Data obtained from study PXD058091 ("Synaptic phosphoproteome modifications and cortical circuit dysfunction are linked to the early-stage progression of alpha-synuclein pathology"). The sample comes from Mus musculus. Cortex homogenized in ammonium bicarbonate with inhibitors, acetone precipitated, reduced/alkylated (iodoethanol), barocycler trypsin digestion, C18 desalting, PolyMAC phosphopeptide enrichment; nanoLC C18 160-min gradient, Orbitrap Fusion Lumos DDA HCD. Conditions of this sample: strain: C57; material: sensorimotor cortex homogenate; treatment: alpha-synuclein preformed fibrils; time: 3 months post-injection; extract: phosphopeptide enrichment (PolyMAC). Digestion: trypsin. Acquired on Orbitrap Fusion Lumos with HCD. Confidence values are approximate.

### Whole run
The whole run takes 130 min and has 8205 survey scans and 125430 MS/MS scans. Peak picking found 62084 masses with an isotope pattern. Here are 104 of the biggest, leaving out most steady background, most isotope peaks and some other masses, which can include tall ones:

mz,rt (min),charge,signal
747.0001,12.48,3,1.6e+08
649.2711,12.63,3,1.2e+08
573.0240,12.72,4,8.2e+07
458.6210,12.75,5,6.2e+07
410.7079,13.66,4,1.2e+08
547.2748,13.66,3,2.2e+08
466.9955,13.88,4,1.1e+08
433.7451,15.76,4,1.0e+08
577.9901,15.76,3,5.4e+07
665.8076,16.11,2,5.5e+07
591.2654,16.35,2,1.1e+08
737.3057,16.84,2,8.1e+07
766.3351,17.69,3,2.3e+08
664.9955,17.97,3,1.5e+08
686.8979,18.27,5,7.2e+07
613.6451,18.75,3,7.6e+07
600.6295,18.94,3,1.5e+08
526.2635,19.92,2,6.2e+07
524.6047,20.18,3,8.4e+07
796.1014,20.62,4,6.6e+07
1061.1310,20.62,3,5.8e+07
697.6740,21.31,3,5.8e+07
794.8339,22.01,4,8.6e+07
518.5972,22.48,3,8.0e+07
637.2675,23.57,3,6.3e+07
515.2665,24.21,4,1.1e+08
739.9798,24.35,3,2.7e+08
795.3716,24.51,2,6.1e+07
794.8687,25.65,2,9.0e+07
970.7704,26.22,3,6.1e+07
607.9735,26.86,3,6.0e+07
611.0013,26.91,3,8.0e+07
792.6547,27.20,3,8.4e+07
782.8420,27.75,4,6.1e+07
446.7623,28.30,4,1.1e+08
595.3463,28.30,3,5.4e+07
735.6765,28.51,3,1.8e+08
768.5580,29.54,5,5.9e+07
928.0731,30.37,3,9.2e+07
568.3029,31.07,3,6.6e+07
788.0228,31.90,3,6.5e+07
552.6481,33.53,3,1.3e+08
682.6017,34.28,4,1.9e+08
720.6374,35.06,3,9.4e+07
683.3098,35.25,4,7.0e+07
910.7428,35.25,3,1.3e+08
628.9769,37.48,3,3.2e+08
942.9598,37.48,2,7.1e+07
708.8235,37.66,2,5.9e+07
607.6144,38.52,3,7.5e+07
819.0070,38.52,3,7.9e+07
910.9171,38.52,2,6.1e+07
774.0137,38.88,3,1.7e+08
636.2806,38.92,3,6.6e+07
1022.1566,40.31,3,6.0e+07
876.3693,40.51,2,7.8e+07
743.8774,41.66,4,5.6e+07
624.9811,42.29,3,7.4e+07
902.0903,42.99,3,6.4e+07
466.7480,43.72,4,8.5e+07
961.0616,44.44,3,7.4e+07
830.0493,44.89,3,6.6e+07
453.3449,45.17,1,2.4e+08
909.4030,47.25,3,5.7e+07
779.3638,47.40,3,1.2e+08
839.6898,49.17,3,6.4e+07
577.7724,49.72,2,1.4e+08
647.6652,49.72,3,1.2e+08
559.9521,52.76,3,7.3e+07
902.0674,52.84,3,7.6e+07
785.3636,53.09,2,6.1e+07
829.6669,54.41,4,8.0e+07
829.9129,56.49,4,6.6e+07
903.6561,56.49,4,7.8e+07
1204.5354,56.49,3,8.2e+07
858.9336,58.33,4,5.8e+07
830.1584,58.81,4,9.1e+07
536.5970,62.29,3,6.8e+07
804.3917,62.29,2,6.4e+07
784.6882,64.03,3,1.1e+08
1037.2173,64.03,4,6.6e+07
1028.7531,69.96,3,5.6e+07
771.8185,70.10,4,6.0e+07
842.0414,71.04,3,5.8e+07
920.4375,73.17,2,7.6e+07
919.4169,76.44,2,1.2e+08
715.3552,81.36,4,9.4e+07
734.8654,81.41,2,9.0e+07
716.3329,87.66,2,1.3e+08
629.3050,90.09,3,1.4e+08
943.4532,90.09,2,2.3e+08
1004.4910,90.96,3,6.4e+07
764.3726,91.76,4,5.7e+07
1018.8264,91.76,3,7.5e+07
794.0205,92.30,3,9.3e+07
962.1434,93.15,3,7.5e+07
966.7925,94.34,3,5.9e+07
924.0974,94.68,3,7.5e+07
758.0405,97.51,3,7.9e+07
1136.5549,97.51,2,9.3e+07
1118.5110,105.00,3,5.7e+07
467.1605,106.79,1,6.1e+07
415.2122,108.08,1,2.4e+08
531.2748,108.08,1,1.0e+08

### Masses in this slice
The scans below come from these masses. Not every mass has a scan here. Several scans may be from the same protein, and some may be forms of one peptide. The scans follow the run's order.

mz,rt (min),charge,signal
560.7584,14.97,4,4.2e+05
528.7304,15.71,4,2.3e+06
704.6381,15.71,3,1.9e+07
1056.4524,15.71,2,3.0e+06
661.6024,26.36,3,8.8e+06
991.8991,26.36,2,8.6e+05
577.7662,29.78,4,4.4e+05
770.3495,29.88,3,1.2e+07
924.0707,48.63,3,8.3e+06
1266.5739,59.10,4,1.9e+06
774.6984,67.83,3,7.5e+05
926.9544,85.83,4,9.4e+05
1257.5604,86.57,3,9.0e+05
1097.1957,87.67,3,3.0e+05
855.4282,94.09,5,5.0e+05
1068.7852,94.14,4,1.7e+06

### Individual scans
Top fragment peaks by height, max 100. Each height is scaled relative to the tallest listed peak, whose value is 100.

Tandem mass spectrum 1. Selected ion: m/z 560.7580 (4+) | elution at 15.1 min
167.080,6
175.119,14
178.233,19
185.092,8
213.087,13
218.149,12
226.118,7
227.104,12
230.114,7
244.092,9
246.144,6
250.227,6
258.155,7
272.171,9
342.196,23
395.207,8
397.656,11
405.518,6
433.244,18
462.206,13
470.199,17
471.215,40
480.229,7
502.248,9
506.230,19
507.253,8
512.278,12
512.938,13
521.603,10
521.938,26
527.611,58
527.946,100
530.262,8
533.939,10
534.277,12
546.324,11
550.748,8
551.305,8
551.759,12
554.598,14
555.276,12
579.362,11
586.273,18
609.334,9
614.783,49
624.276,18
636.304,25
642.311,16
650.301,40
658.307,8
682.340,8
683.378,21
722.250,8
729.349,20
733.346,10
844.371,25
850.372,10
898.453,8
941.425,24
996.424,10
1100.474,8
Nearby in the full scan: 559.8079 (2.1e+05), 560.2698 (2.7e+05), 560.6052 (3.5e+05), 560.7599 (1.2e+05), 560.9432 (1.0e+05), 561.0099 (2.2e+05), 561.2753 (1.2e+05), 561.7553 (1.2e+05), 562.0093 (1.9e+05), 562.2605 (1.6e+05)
Putative peptide: KAEGEREGEGGAGAPDSSSFSSK (90%)
Labelled peaks: 185.092 b4-NH3 2+, 226.118 int. GAP, 244.092 int. GEG, 462.206 y9-H2O 2+, 471.215 y9 2+, 550.748 b11 2+, 555.276 y5, 586.273 b12 2+, 614.783 b13 2+, 642.311 y6, 650.301 b14 2+, 729.349 y7, 844.371 y8, 941.425 y9

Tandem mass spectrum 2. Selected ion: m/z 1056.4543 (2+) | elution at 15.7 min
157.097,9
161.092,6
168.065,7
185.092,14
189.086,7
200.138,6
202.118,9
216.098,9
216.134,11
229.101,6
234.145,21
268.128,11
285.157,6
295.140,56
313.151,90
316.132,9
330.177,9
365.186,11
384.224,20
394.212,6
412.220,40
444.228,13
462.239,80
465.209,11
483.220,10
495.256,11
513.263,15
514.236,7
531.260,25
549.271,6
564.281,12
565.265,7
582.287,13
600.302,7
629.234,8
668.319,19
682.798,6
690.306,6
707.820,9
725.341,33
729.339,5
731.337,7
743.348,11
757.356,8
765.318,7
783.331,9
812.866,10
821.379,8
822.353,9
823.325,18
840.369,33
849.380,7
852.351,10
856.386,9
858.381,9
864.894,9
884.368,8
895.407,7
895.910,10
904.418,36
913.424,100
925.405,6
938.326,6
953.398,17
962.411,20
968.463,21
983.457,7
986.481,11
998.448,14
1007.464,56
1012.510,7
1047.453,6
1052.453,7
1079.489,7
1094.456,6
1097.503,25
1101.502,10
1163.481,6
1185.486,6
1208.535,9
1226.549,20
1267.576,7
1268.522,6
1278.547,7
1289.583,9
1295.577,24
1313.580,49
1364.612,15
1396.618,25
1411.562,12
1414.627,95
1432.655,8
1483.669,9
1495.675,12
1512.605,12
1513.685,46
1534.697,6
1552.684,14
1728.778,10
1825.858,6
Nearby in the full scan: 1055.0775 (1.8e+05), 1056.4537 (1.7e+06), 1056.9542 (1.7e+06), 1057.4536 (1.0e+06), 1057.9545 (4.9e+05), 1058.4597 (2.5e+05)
Putative peptide: STPSQVTSEEKDGHS(ph)PMSK (99%)
Labelled peaks: 157.097 int. PS-CO, 161.092 a2, 185.092 int. PS, 189.086 b2, 216.098 int. SQ, 216.134 y2-H2O, 229.101 int. PM, 234.145 y2, 268.128 b3-H2O, 295.140 int. PSQ-H2O, 313.151 int. PSQ, 316.132 int. PMS, 365.186 y3, 412.220 int. PSQV, 444.228 y4-H2O, 462.239 y4, 483.220 b5-H2O, 531.260 y5-H3PO4, 582.287 b6-H2O, 600.302 b6, 629.234 y5, 668.319 y6-H3PO4, 707.820 y13-H3PO4 2+, 725.341 y7-H3PO4, 757.356 y14-H3PO4 2+, 821.379 y15-H3PO4 2+, 823.325 y7, 840.369 y8-H3PO4, 864.894 y16-H3PO4 2+, 913.424 y17-H3PO4 2+, 953.398 y17-H2O 2+, 962.411 y17 2+, 968.463 y9-H3PO4, 1007.464 precursor-H3PO4 2+, 1047.453 precursor-H2O 2+, 1097.503 y10-H3PO4, 1226.549 y11-H3PO4, 1289.583 b12, 1313.580 y12-H3PO4, 1411.562 y12, 1414.627 y13-H3PO4, 1483.669 b14, 1512.605 y13, 1513.685 y14-H3PO4, 1552.684 b15-H3PO4, 1728.778 y16-H3PO4, 1825.858 y17-H3PO4

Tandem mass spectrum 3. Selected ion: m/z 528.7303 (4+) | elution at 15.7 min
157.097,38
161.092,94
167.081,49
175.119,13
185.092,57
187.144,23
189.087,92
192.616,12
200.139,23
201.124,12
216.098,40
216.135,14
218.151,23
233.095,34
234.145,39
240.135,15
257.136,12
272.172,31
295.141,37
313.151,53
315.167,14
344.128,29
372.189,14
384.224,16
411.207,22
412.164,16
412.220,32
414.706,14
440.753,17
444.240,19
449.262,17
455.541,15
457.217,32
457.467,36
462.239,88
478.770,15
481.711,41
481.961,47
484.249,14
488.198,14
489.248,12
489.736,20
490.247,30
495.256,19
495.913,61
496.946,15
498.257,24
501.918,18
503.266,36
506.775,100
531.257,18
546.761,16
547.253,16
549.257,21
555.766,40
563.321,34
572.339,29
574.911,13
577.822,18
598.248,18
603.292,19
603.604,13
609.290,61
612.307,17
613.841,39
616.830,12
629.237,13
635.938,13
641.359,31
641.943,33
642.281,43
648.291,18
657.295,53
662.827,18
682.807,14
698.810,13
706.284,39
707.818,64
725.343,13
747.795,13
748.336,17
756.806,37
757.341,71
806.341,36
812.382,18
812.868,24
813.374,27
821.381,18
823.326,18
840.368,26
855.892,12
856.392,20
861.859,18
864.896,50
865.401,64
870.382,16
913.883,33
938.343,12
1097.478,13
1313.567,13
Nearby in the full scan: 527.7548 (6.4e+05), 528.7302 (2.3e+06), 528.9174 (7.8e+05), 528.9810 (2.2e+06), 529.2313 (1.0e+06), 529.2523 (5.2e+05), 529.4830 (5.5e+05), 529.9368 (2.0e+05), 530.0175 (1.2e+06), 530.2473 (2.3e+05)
Same neutral mass as scan 2, at another charge and at about the same time. Shared peaks include that scan's b2, y2, y4, y5 and y7.
Putative peptide: STPSQVTSEEKDGHS(ph)PMSK (99%)
Labelled peaks: 161.092 a2, 189.087 b2, 216.135 y2-H2O, 234.145 y2, 295.141 int. PSQ-H2O, 313.151 int. PSQ, 315.167 int. SQV, 412.164 y7 2+, 412.220 int. PSQV, 462.239 y4, 481.711 y17 4+, 481.961 y17 4+ M+1, 531.257 y5-H3PO4, 549.257 y10-H3PO4 2+, 598.248 y10 2+, 629.237 y5, 641.943 y17 3+, 642.281 y17 3+ M+1, 657.295 y12-H3PO4 2+, 706.284 y12 2+, 707.818 y13-H3PO4 2+, 725.343 y7-H3PO4, 747.795 y13-H2O 2+, 756.806 y13 2+, 806.341 y14 2+, 821.381 y15-H3PO4 2+, 823.326 y7, 840.368 y8-H3PO4, 861.859 y15-NH3 2+, 864.896 y16-H3PO4 2+, 865.401 y16-H3PO4 2+ M+1, 870.382 y15 2+, 913.883 y16 2+, 938.343 y8, 1313.567 y12-H3PO4

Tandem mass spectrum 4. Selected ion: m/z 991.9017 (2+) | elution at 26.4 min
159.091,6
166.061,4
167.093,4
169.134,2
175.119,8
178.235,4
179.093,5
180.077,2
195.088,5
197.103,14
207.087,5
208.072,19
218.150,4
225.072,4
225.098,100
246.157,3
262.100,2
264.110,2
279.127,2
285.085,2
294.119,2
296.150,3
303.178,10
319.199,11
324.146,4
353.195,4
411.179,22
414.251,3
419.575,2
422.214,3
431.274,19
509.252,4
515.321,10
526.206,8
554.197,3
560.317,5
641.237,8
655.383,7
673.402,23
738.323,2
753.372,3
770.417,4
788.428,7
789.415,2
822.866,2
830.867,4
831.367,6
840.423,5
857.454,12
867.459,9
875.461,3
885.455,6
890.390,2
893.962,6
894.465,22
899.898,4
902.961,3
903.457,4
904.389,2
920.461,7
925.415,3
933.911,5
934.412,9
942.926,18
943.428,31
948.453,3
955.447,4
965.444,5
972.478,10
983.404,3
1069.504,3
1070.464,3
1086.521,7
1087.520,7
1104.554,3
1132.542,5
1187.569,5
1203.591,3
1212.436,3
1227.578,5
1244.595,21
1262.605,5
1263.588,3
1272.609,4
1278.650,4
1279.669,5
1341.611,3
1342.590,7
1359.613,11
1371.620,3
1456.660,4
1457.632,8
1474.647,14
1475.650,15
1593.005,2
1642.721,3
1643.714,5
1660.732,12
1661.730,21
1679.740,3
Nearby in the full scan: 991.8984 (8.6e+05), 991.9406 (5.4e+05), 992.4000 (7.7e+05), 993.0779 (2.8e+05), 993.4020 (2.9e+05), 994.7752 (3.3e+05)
Putative peptide: SHWDDGTNDS(ph)DLEKGAR (98%)
Labelled peaks: 159.091 imm(W), 175.119 y1, 197.103 a2, 207.087 b2-H2O, 225.098 b2, 246.157 y2, 296.150 int. HW-CO, 303.178 y3, 324.146 int. HW, 411.179 b3, 414.251 y4-NH3, 431.274 y4, 526.206 b4, 560.317 y5, 641.237 b5, 673.402 y6, 770.417 y7-H2O, 788.428 y7, 830.867 y15-H3PO4 2+, 831.367 y15-H3PO4 2+ M+1, 857.454 y8-H3PO4, 972.478 y9-H3PO4, 1070.464 y9, 1086.521 y10-H3PO4, 1087.520 y10-H3PO4 M+1, 1187.569 y11-H3PO4, 1244.595 y12-H3PO4, 1359.613 y13-H3PO4, 1474.647 y14-H3PO4, 1475.650 y14-H3PO4 M+1, 1660.732 y15-H3PO4, 1661.730 y15-H3PO4 M+1

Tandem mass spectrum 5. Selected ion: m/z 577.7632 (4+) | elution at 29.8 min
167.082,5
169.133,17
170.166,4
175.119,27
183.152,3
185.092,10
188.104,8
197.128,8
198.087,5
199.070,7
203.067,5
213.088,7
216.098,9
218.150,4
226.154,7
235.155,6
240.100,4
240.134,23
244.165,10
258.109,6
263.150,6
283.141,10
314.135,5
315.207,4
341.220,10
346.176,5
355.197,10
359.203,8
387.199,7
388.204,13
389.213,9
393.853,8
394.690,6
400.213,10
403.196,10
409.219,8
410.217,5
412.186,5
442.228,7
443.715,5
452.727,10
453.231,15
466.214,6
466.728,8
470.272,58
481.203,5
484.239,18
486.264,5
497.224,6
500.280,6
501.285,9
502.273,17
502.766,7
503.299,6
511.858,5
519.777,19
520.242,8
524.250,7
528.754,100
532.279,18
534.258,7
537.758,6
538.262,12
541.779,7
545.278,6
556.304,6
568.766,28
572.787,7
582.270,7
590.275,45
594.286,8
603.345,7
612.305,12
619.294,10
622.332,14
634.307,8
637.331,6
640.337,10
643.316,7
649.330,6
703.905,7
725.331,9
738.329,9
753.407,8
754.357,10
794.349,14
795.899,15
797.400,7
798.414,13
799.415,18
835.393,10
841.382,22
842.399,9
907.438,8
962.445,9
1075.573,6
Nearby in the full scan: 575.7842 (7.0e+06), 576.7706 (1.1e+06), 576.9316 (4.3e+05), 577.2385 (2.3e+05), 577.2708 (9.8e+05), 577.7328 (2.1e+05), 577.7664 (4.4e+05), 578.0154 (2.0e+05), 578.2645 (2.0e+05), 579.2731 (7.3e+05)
Putative peptide: VPSAPGQES(ph)PVPDTKST(ph)PPTR (50%); or VPSAPGQES(ph)PVPDTKS(ph)TPPTR (35%)
Labelled peaks for the leading candidate: 169.133 a2, 175.119 y1, 197.128 b2, 283.141 int. PGQ, 314.135 int. PDT, 355.197 b4, 393.853 y10 3+, 412.186 int. PGQE, 442.228 int. PDTK, 470.272 y4, 484.239 y8 2+, 538.262 int. PSAPGQ, 590.275 y10 2+, 637.331 b7, 640.337 y6-H3PO4, 738.329 y6, 835.393 b9-H3PO4

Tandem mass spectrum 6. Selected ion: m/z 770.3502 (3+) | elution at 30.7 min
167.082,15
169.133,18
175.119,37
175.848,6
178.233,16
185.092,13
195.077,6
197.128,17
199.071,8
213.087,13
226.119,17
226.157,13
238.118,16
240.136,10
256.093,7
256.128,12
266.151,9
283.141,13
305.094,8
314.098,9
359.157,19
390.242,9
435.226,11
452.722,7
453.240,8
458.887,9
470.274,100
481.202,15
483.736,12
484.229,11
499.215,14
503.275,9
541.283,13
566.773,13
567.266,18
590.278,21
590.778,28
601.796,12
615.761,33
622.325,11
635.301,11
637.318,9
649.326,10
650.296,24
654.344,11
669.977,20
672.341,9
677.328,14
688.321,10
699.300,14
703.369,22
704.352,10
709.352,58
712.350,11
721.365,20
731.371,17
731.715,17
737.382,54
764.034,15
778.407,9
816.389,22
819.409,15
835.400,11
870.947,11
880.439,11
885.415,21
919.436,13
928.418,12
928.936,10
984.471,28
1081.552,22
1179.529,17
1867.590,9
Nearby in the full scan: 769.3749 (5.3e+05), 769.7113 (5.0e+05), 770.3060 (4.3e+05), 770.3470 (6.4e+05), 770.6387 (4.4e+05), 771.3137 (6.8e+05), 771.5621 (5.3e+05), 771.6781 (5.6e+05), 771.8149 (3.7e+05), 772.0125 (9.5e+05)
Putative peptide: VPSAPGQES(ph)PVPDT(ph)KSTPPTR as its M+1 isotope (35%); or VPSAPGQES(ph)PVPDTKS(ph)TPPTR as its M+1 isotope (25%); or VPSAPGQES(ph)PVPDTKST(ph)PPTR as its M+1 isotope (25%)
Labelled peaks for the leading candidate: 169.133 a2, 175.119 y1, 197.128 b2, 226.119 int. APG, 238.118 int. PSA-H2O, 256.128 int. PSA, 266.151 b3-H2O, 283.141 int. PGQ, 453.240 y4-NH3, 470.274 y4, 484.229 y8 2+, 541.283 y10-H3PO4 2+, 590.278 y10 2+, 590.778 y10 2+ M+1, 637.318 b7, 688.321 y12 2+, 835.400 b9-H3PO4, 919.436 b18-H3PO4 2+, 928.418 y17-H3PO4 2+, 1081.552 y10-H3PO4, 1179.529 y10

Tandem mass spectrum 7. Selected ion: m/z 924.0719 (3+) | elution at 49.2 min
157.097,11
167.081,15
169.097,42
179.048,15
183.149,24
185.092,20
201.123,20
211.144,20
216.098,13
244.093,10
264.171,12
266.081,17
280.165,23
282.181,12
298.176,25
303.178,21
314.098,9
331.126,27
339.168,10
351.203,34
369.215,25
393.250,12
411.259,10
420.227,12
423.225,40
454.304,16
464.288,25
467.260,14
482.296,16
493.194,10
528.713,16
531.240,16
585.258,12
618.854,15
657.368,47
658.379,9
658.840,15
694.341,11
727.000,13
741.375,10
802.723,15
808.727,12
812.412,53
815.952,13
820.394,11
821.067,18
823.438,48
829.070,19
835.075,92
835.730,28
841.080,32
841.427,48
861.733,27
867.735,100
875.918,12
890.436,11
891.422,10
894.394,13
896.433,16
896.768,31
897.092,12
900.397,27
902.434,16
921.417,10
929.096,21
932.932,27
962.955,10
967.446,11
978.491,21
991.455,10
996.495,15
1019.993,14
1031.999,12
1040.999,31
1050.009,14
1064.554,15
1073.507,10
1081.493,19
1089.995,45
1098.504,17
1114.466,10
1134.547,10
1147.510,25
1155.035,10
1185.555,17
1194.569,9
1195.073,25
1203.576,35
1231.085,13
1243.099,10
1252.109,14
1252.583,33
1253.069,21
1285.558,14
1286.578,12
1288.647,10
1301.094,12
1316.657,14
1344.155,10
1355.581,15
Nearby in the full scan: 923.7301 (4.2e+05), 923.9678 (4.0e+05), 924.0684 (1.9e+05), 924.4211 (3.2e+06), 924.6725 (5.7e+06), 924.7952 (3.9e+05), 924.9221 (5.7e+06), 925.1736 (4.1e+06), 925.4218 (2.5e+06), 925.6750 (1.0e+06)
Putative peptide: APISLSQDPSPPLNGS(ph)TTS(ph)C(cam)GPDRR (15%); or APISLSQDPS(ph)PPLNGS(ph)TTSC(cam)GPDRR (10%); or APISLSQDPS(ph)PPLNGSTTS(ph)C(cam)GPDRR (10%); or APISLSQDPSPPLNGS(ph)T(ph)TSC(cam)GPDRR (10%)
Labelled peaks for the leading candidate: 169.097 b2, 264.171 b3-H2O, 282.181 b3, 351.203 b4-H2O, 369.215 b4, 454.304 a5, 464.288 b5-H2O, 482.296 b5, 812.412 b8, 978.491 b10-H2O, 996.495 b10, 1301.094 y24-H3PO4 2+

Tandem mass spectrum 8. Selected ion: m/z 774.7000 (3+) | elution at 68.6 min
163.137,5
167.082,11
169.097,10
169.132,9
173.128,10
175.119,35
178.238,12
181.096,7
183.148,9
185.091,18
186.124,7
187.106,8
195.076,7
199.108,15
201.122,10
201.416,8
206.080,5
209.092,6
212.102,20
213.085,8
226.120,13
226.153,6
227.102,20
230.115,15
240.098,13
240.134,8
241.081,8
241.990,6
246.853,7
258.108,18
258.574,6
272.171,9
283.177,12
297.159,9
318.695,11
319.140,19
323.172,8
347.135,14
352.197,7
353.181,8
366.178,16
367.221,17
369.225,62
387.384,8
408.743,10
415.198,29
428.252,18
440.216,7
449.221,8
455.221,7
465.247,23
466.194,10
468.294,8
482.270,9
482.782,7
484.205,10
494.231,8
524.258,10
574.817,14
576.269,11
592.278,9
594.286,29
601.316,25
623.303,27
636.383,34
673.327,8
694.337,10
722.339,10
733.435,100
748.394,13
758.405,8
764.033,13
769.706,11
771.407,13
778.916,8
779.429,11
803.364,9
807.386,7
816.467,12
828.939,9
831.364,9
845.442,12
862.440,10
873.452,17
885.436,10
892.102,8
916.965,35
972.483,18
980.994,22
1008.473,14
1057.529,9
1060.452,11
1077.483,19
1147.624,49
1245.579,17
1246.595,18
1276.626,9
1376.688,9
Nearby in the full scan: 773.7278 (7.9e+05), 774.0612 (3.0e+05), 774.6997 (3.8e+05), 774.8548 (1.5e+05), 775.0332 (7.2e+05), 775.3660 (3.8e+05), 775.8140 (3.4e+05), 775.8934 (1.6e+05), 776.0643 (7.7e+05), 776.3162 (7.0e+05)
Putative peptide: QEPEPGPNVEPSFT(ph)PPAVPPR (95%)
Labelled peaks: 175.119 y1, 230.115 a2, 240.098 b2-H2O, 241.081 b2-NH3, 258.108 b2, 272.171 y2, 318.695 y6 2+, 352.197 y3-NH3, 366.178 int. PGPN, 367.221 y7 2+, 369.225 y3, 408.743 y8-H3PO4 2+, 440.216 int. PNVE, 449.221 y8-NH3 2+, 465.247 int. PGPNV, 466.194 b4-H2O, 468.294 y4, 482.270 y9-H3PO4 2+, 484.205 b4, 594.286 int. PGPNVE, 623.303 y11 2+, 636.383 y6, 733.435 y7, 816.467 y8-H3PO4, 831.364 b8-H2O, 1060.452 b10-NH3, 1077.483 b10, 1147.624 y11-H3PO4

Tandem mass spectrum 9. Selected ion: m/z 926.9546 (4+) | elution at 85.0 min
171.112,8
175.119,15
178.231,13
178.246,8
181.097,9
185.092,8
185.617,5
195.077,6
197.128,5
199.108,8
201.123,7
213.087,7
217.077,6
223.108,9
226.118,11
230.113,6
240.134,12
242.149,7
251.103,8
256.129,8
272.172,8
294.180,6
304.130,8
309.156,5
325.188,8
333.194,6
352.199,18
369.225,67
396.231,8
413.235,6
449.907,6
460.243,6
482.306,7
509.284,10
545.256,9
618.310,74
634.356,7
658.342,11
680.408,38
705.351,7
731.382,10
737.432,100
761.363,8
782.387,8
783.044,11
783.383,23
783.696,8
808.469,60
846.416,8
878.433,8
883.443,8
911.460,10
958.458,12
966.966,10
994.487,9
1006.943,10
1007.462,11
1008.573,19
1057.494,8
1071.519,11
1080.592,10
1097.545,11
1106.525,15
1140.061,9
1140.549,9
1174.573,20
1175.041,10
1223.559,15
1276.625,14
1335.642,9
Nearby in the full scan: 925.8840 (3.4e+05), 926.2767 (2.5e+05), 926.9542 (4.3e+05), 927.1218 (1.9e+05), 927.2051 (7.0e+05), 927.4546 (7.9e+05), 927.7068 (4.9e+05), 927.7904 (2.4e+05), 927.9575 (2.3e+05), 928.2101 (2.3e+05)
Putative peptide: SAEKELSSAVS(ph)PPNLHSDTPTFSYASLAGPTIPPR (45%); or SAEKELSS(ph)AVSPPNLHSDTPTFSYASLAGPTIPPR (20%); or SAEKELS(ph)SAVSPPNLHSDTPTFSYASLAGPTIPPR (20%)
Labelled peaks for the leading candidate: 171.112 int. AV, 175.119 y1, 181.097 int. TP-H2O, 199.108 int. TP, 201.123 int. LS, 223.108 int. SY-CO, 226.118 int. AGP, 242.149 int. LAG, 251.103 int. SY, 256.129 int. GPT, 272.172 y2, 309.156 int. PPN, 325.188 int. PNL, 352.199 y3-NH3, 369.225 y3, 396.231 y8-NH3 2+, 482.306 y4, 545.256 b5, 658.342 b6, 680.408 y6, 737.432 y7, 808.469 y8, 958.458 y27 3+, 966.966 b19-H3PO4 2+, 1006.943 b19-H2O 2+, 1007.462 b19-NH3 2+, 1008.573 y10, 1071.519 b11-H3PO4, 1223.559 b23-NH3 2+

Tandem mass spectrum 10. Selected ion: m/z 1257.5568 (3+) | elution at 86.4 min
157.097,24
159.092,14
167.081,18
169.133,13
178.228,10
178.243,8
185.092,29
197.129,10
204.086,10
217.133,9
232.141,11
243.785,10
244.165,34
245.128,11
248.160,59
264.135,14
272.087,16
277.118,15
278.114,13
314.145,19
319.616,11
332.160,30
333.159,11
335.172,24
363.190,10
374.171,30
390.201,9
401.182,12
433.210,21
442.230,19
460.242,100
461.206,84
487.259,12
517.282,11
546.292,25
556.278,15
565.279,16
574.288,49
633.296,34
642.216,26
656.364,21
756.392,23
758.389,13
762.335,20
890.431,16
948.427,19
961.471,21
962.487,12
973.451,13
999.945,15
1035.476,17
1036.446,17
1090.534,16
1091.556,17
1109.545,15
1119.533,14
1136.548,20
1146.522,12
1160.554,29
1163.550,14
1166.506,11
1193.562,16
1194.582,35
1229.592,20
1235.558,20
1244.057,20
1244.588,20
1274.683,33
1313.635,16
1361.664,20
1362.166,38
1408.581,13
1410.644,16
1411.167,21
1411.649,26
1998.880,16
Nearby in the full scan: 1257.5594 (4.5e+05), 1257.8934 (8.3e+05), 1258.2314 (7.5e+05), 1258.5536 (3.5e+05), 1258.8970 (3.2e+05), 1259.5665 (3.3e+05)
Putative peptide: SPFEIIS(ph)PPAS(ph)PPEMTGQRVPSAPGQES(ph)PVPDTK (50%); or SPFEIIS(ph)PPASPPEMTGQRVPS(ph)APGQES(ph)PVPDTK (20%); or SPFEIISPPAS(ph)PPEMTGQRVPS(ph)APGQES(ph)PVPDTK (5%); or SPFEIIS(ph)PPASPPEMT(ph)GQRVPSAPGQES(ph)PVPDTK (5%)
Labelled peaks for the leading candidate: 157.097 a2, 167.081 b2-H2O, 185.092 b2, 248.160 y2, 314.145 b3-H2O, 332.160 b3, 363.190 y3, 374.171 int. PFE, 390.201 int. FEI, 433.210 a4, 442.230 y4-H2O, 460.242 y4, 461.206 b4, 487.259 int. PFEI, 546.292 a5, 556.278 b5-H2O, 574.288 b5, 656.364 y6, 756.392 b7-H3PO4, 1119.533 b10, 1136.548 y11-H3PO4, 1410.644 y26 2+

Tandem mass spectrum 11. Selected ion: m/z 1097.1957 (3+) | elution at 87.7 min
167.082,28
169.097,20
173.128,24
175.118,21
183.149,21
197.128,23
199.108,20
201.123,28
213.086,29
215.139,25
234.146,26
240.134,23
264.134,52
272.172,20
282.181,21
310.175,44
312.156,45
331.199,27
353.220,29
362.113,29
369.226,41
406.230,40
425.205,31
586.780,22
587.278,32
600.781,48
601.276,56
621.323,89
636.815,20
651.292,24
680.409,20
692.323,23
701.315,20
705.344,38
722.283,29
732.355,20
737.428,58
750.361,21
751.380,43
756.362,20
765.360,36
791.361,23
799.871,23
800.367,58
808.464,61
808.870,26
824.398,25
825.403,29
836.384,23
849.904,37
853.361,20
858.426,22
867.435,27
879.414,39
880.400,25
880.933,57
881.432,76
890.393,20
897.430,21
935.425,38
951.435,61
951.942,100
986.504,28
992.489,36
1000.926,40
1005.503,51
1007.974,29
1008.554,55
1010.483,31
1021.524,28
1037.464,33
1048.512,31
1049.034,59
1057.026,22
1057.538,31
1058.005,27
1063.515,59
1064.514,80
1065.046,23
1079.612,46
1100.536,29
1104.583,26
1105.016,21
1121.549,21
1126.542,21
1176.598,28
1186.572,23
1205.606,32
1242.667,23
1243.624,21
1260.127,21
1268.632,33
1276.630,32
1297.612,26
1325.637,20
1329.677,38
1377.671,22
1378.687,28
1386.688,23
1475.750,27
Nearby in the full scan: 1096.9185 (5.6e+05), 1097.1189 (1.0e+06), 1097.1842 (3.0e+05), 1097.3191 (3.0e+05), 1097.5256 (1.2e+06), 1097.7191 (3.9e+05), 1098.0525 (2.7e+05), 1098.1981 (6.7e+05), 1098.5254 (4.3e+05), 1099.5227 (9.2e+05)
Putative peptide: ELSSAVS(ph)PPNLHSDTPTFSYASLAGPTIPPR (55%); or ELSS(ph)AVSPPNLHSDTPTFSYASLAGPTIPPR (10%); or ELS(ph)SAVSPPNLHSDTPTFSYASLAGPTIPPR (10%); or ELSSAVSPPNLHSDT(ph)PTFSYASLAGPTIPPR (5%)
Labelled peaks for the leading candidate: 175.118 y1, 215.139 a2, 272.172 y2, 312.156 b3-H2O, 369.226 y3, 680.409 y6, 737.428 y7, 808.464 y8, 858.426 b17-H3PO4 2+, 1049.034 y20-H2O 2+, 1079.612 y11, 1242.667 y12, 1260.127 y24-NH3 2+, 1268.632 y24 2+
Likely also present: VTQREHS(ph)NEHVTESVADLLALEEPVDYK [z=3] - 201.123 b2, 310.175 y2, 425.205 y3, 621.323 y5, 750.361 y6, 751.380 b6, 992.489 y8, 1475.750 y13

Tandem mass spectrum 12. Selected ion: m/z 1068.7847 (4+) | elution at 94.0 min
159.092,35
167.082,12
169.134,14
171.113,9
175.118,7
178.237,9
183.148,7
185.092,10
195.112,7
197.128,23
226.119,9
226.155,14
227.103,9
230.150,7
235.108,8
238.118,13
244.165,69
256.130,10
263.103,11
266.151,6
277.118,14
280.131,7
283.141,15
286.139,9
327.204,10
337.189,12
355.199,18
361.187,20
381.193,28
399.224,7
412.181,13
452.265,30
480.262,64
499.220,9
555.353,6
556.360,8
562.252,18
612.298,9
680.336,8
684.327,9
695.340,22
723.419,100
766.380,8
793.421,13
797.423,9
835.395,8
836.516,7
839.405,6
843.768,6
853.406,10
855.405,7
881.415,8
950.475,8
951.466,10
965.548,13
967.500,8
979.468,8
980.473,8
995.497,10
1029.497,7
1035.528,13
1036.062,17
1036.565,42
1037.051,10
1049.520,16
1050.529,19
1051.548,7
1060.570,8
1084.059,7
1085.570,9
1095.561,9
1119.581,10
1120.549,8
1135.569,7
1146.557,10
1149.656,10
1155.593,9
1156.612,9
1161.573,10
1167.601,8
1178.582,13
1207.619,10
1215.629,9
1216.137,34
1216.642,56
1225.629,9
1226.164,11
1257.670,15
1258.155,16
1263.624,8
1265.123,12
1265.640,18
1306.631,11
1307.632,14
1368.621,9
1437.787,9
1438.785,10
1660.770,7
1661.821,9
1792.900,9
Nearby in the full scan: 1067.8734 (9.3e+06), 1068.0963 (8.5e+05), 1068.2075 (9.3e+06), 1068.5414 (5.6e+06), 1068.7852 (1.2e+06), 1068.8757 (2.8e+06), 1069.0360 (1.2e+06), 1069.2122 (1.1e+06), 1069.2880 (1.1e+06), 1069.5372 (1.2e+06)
Putative peptide: VPSAPGQESPVPDTKST(ph)PPTRNEPTTPSWLAEIPPWVPK as its M+1 isotope (30%); or VPSAPGQESPVPDTKSTPPTRNEPTT(ph)PSWLAEIPPWVPK as its M+1 isotope (20%); or VPSAPGQESPVPDTKS(ph)TPPTRNEPTTPSWLAEIPPWVPK as its M+1 isotope (10%); or VPSAPGQESPVPDTKSTPPTRNEPT(ph)TPSWLAEIPPWVPK as its M+1 isotope (10%)
Labelled peaks for the leading candidate: 159.092 imm(W), 169.134 a2, 197.128 b2, 226.119 int. APG, 226.155 y2-H2O, 238.118 int. PSA-H2O, 244.165 y2, 256.130 int. PSA, 266.151 b3-H2O, 283.141 int. PGQ, 286.139 int. TPS, 327.204 a4, 337.189 b4-H2O, 355.199 b4, 381.193 int. PPW, 412.181 int. PGQE, 480.262 int. PPWV, 723.419 y6, 766.380 b8, 835.395 b9-H2O, 836.516 y7, 853.406 b9, 950.475 b10, 965.548 y8, 979.468 b28 3+, 1036.565 y9, 1049.520 b11, 1050.529 b11 M+1, 1146.557 b12, 1149.656 y10

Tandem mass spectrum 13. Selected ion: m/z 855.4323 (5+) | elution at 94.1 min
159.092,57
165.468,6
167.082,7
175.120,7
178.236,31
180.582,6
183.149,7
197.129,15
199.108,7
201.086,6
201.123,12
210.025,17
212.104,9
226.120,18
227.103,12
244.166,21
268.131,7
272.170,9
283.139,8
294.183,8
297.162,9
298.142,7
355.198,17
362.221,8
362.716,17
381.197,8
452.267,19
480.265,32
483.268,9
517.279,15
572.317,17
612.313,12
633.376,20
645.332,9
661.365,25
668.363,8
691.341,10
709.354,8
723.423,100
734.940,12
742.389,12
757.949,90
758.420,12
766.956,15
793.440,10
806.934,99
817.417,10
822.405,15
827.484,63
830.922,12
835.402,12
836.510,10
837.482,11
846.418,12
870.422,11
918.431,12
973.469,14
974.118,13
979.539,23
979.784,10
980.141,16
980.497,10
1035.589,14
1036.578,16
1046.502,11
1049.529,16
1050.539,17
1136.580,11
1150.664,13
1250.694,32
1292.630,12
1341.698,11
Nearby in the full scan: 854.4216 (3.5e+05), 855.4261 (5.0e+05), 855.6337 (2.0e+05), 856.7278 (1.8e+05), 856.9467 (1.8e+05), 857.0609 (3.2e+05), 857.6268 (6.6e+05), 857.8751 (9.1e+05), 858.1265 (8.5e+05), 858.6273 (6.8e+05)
Putative peptide: VPSAPGQESPVPDTKST(ph)PPTRNEPTTPSWLAEIPPWVPK as its M+2 isotope (20%); or VPSAPGQESPVPDTKSTPPTRNEPTT(ph)PSWLAEIPPWVPK as its M+2 isotope (10%); or VPSAPGQESPVPDTKS(ph)TPPTRNEPTTPSWLAEIPPWVPK as its M+2 isotope (10%); or VPSAPGQES(ph)PVPDTKSTPPTRNEPTTPSWLAEIPPWVPK as its M+2 isotope (5%)
Labelled peaks for the leading candidate: 159.092 imm(W), 197.129 b2, 226.120 int. APG, 244.166 y2, 283.139 int. PGQ, 294.183 int. PVP, 355.198 b4, 483.268 y8 2+, 723.423 y6, 830.922 b17-H3PO4 2+, 835.402 b9-H2O, 836.510 y7, 1036.578 y9, 1049.529 b11, 1050.539 b11 M+1

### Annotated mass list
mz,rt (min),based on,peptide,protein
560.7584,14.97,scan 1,KAEGEREGEGGAGAPDSSSFSSK,Map1a
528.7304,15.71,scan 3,STPSQVTSEEKDGHS(ph)PMSK,Map1a
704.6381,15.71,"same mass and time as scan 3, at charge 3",STPSQVTSEEKDGHS(ph)PMSK,Map1a
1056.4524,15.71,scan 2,STPSQVTSEEKDGHS(ph)PMSK,Map1a
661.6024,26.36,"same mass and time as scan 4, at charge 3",SHWDDGTNDS(ph)DLEKGAR,Map1a
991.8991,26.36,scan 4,SHWDDGTNDS(ph)DLEKGAR,Map1a
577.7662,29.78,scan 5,VPSAPGQES(ph)PVPDTKST(ph)PPTR (site uncertain),Map1a
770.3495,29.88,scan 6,VPSAPGQES(ph)PVPDT(ph)KSTPPTR as its M+1 isotope (site uncertain),Map1a
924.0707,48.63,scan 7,APISLSQDPSPPLNGS(ph)TTS(ph)C(cam)GPDRR (only a guess),"Map1a, if the peptide is right"
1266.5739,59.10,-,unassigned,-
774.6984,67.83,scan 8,QEPEPGPNVEPSFT(ph)PPAVPPR,Map1a
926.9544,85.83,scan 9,SAEKELSSAVS(ph)PPNLHSDTPTFSYASLAGPTIPPR (site uncertain),Map1a
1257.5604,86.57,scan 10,SPFEIIS(ph)PPAS(ph)PPEMTGQRVPSAPGQES(ph)PVPDTK (only a guess),"Map1a, if the peptide is right"
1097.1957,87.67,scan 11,ELSSAVS(ph)PPNLHSDTPTFSYASLAGPTIPPR (uncertain),"Map1a, if the peptide is right"
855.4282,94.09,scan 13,VPSAPGQESPVPDTKST(ph)PPTRNEPTTPSWLAEIPPWVPK as its M+2 isotope (only a guess),"Map1a, if the peptide is right"
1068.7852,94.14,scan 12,VPSAPGQESPVPDTKST(ph)PPTRNEPTTPSWLAEIPPWVPK as its M+1 isotope (only a guess),"Map1a, if the peptide is right"

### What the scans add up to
- Scans 1, 2, 3, 4, 5, 6, 8 and 9: 6 peptides of Microtubule-associated protein 1A (Map1a, Q9QYR6). These scans cover residues 1781-1801, 1882-1904, 1983-2038, 2073-2089 and 2623-2641 of its 2776 residues. Scans 7, 10, 11, 12 and 13 may belong here too.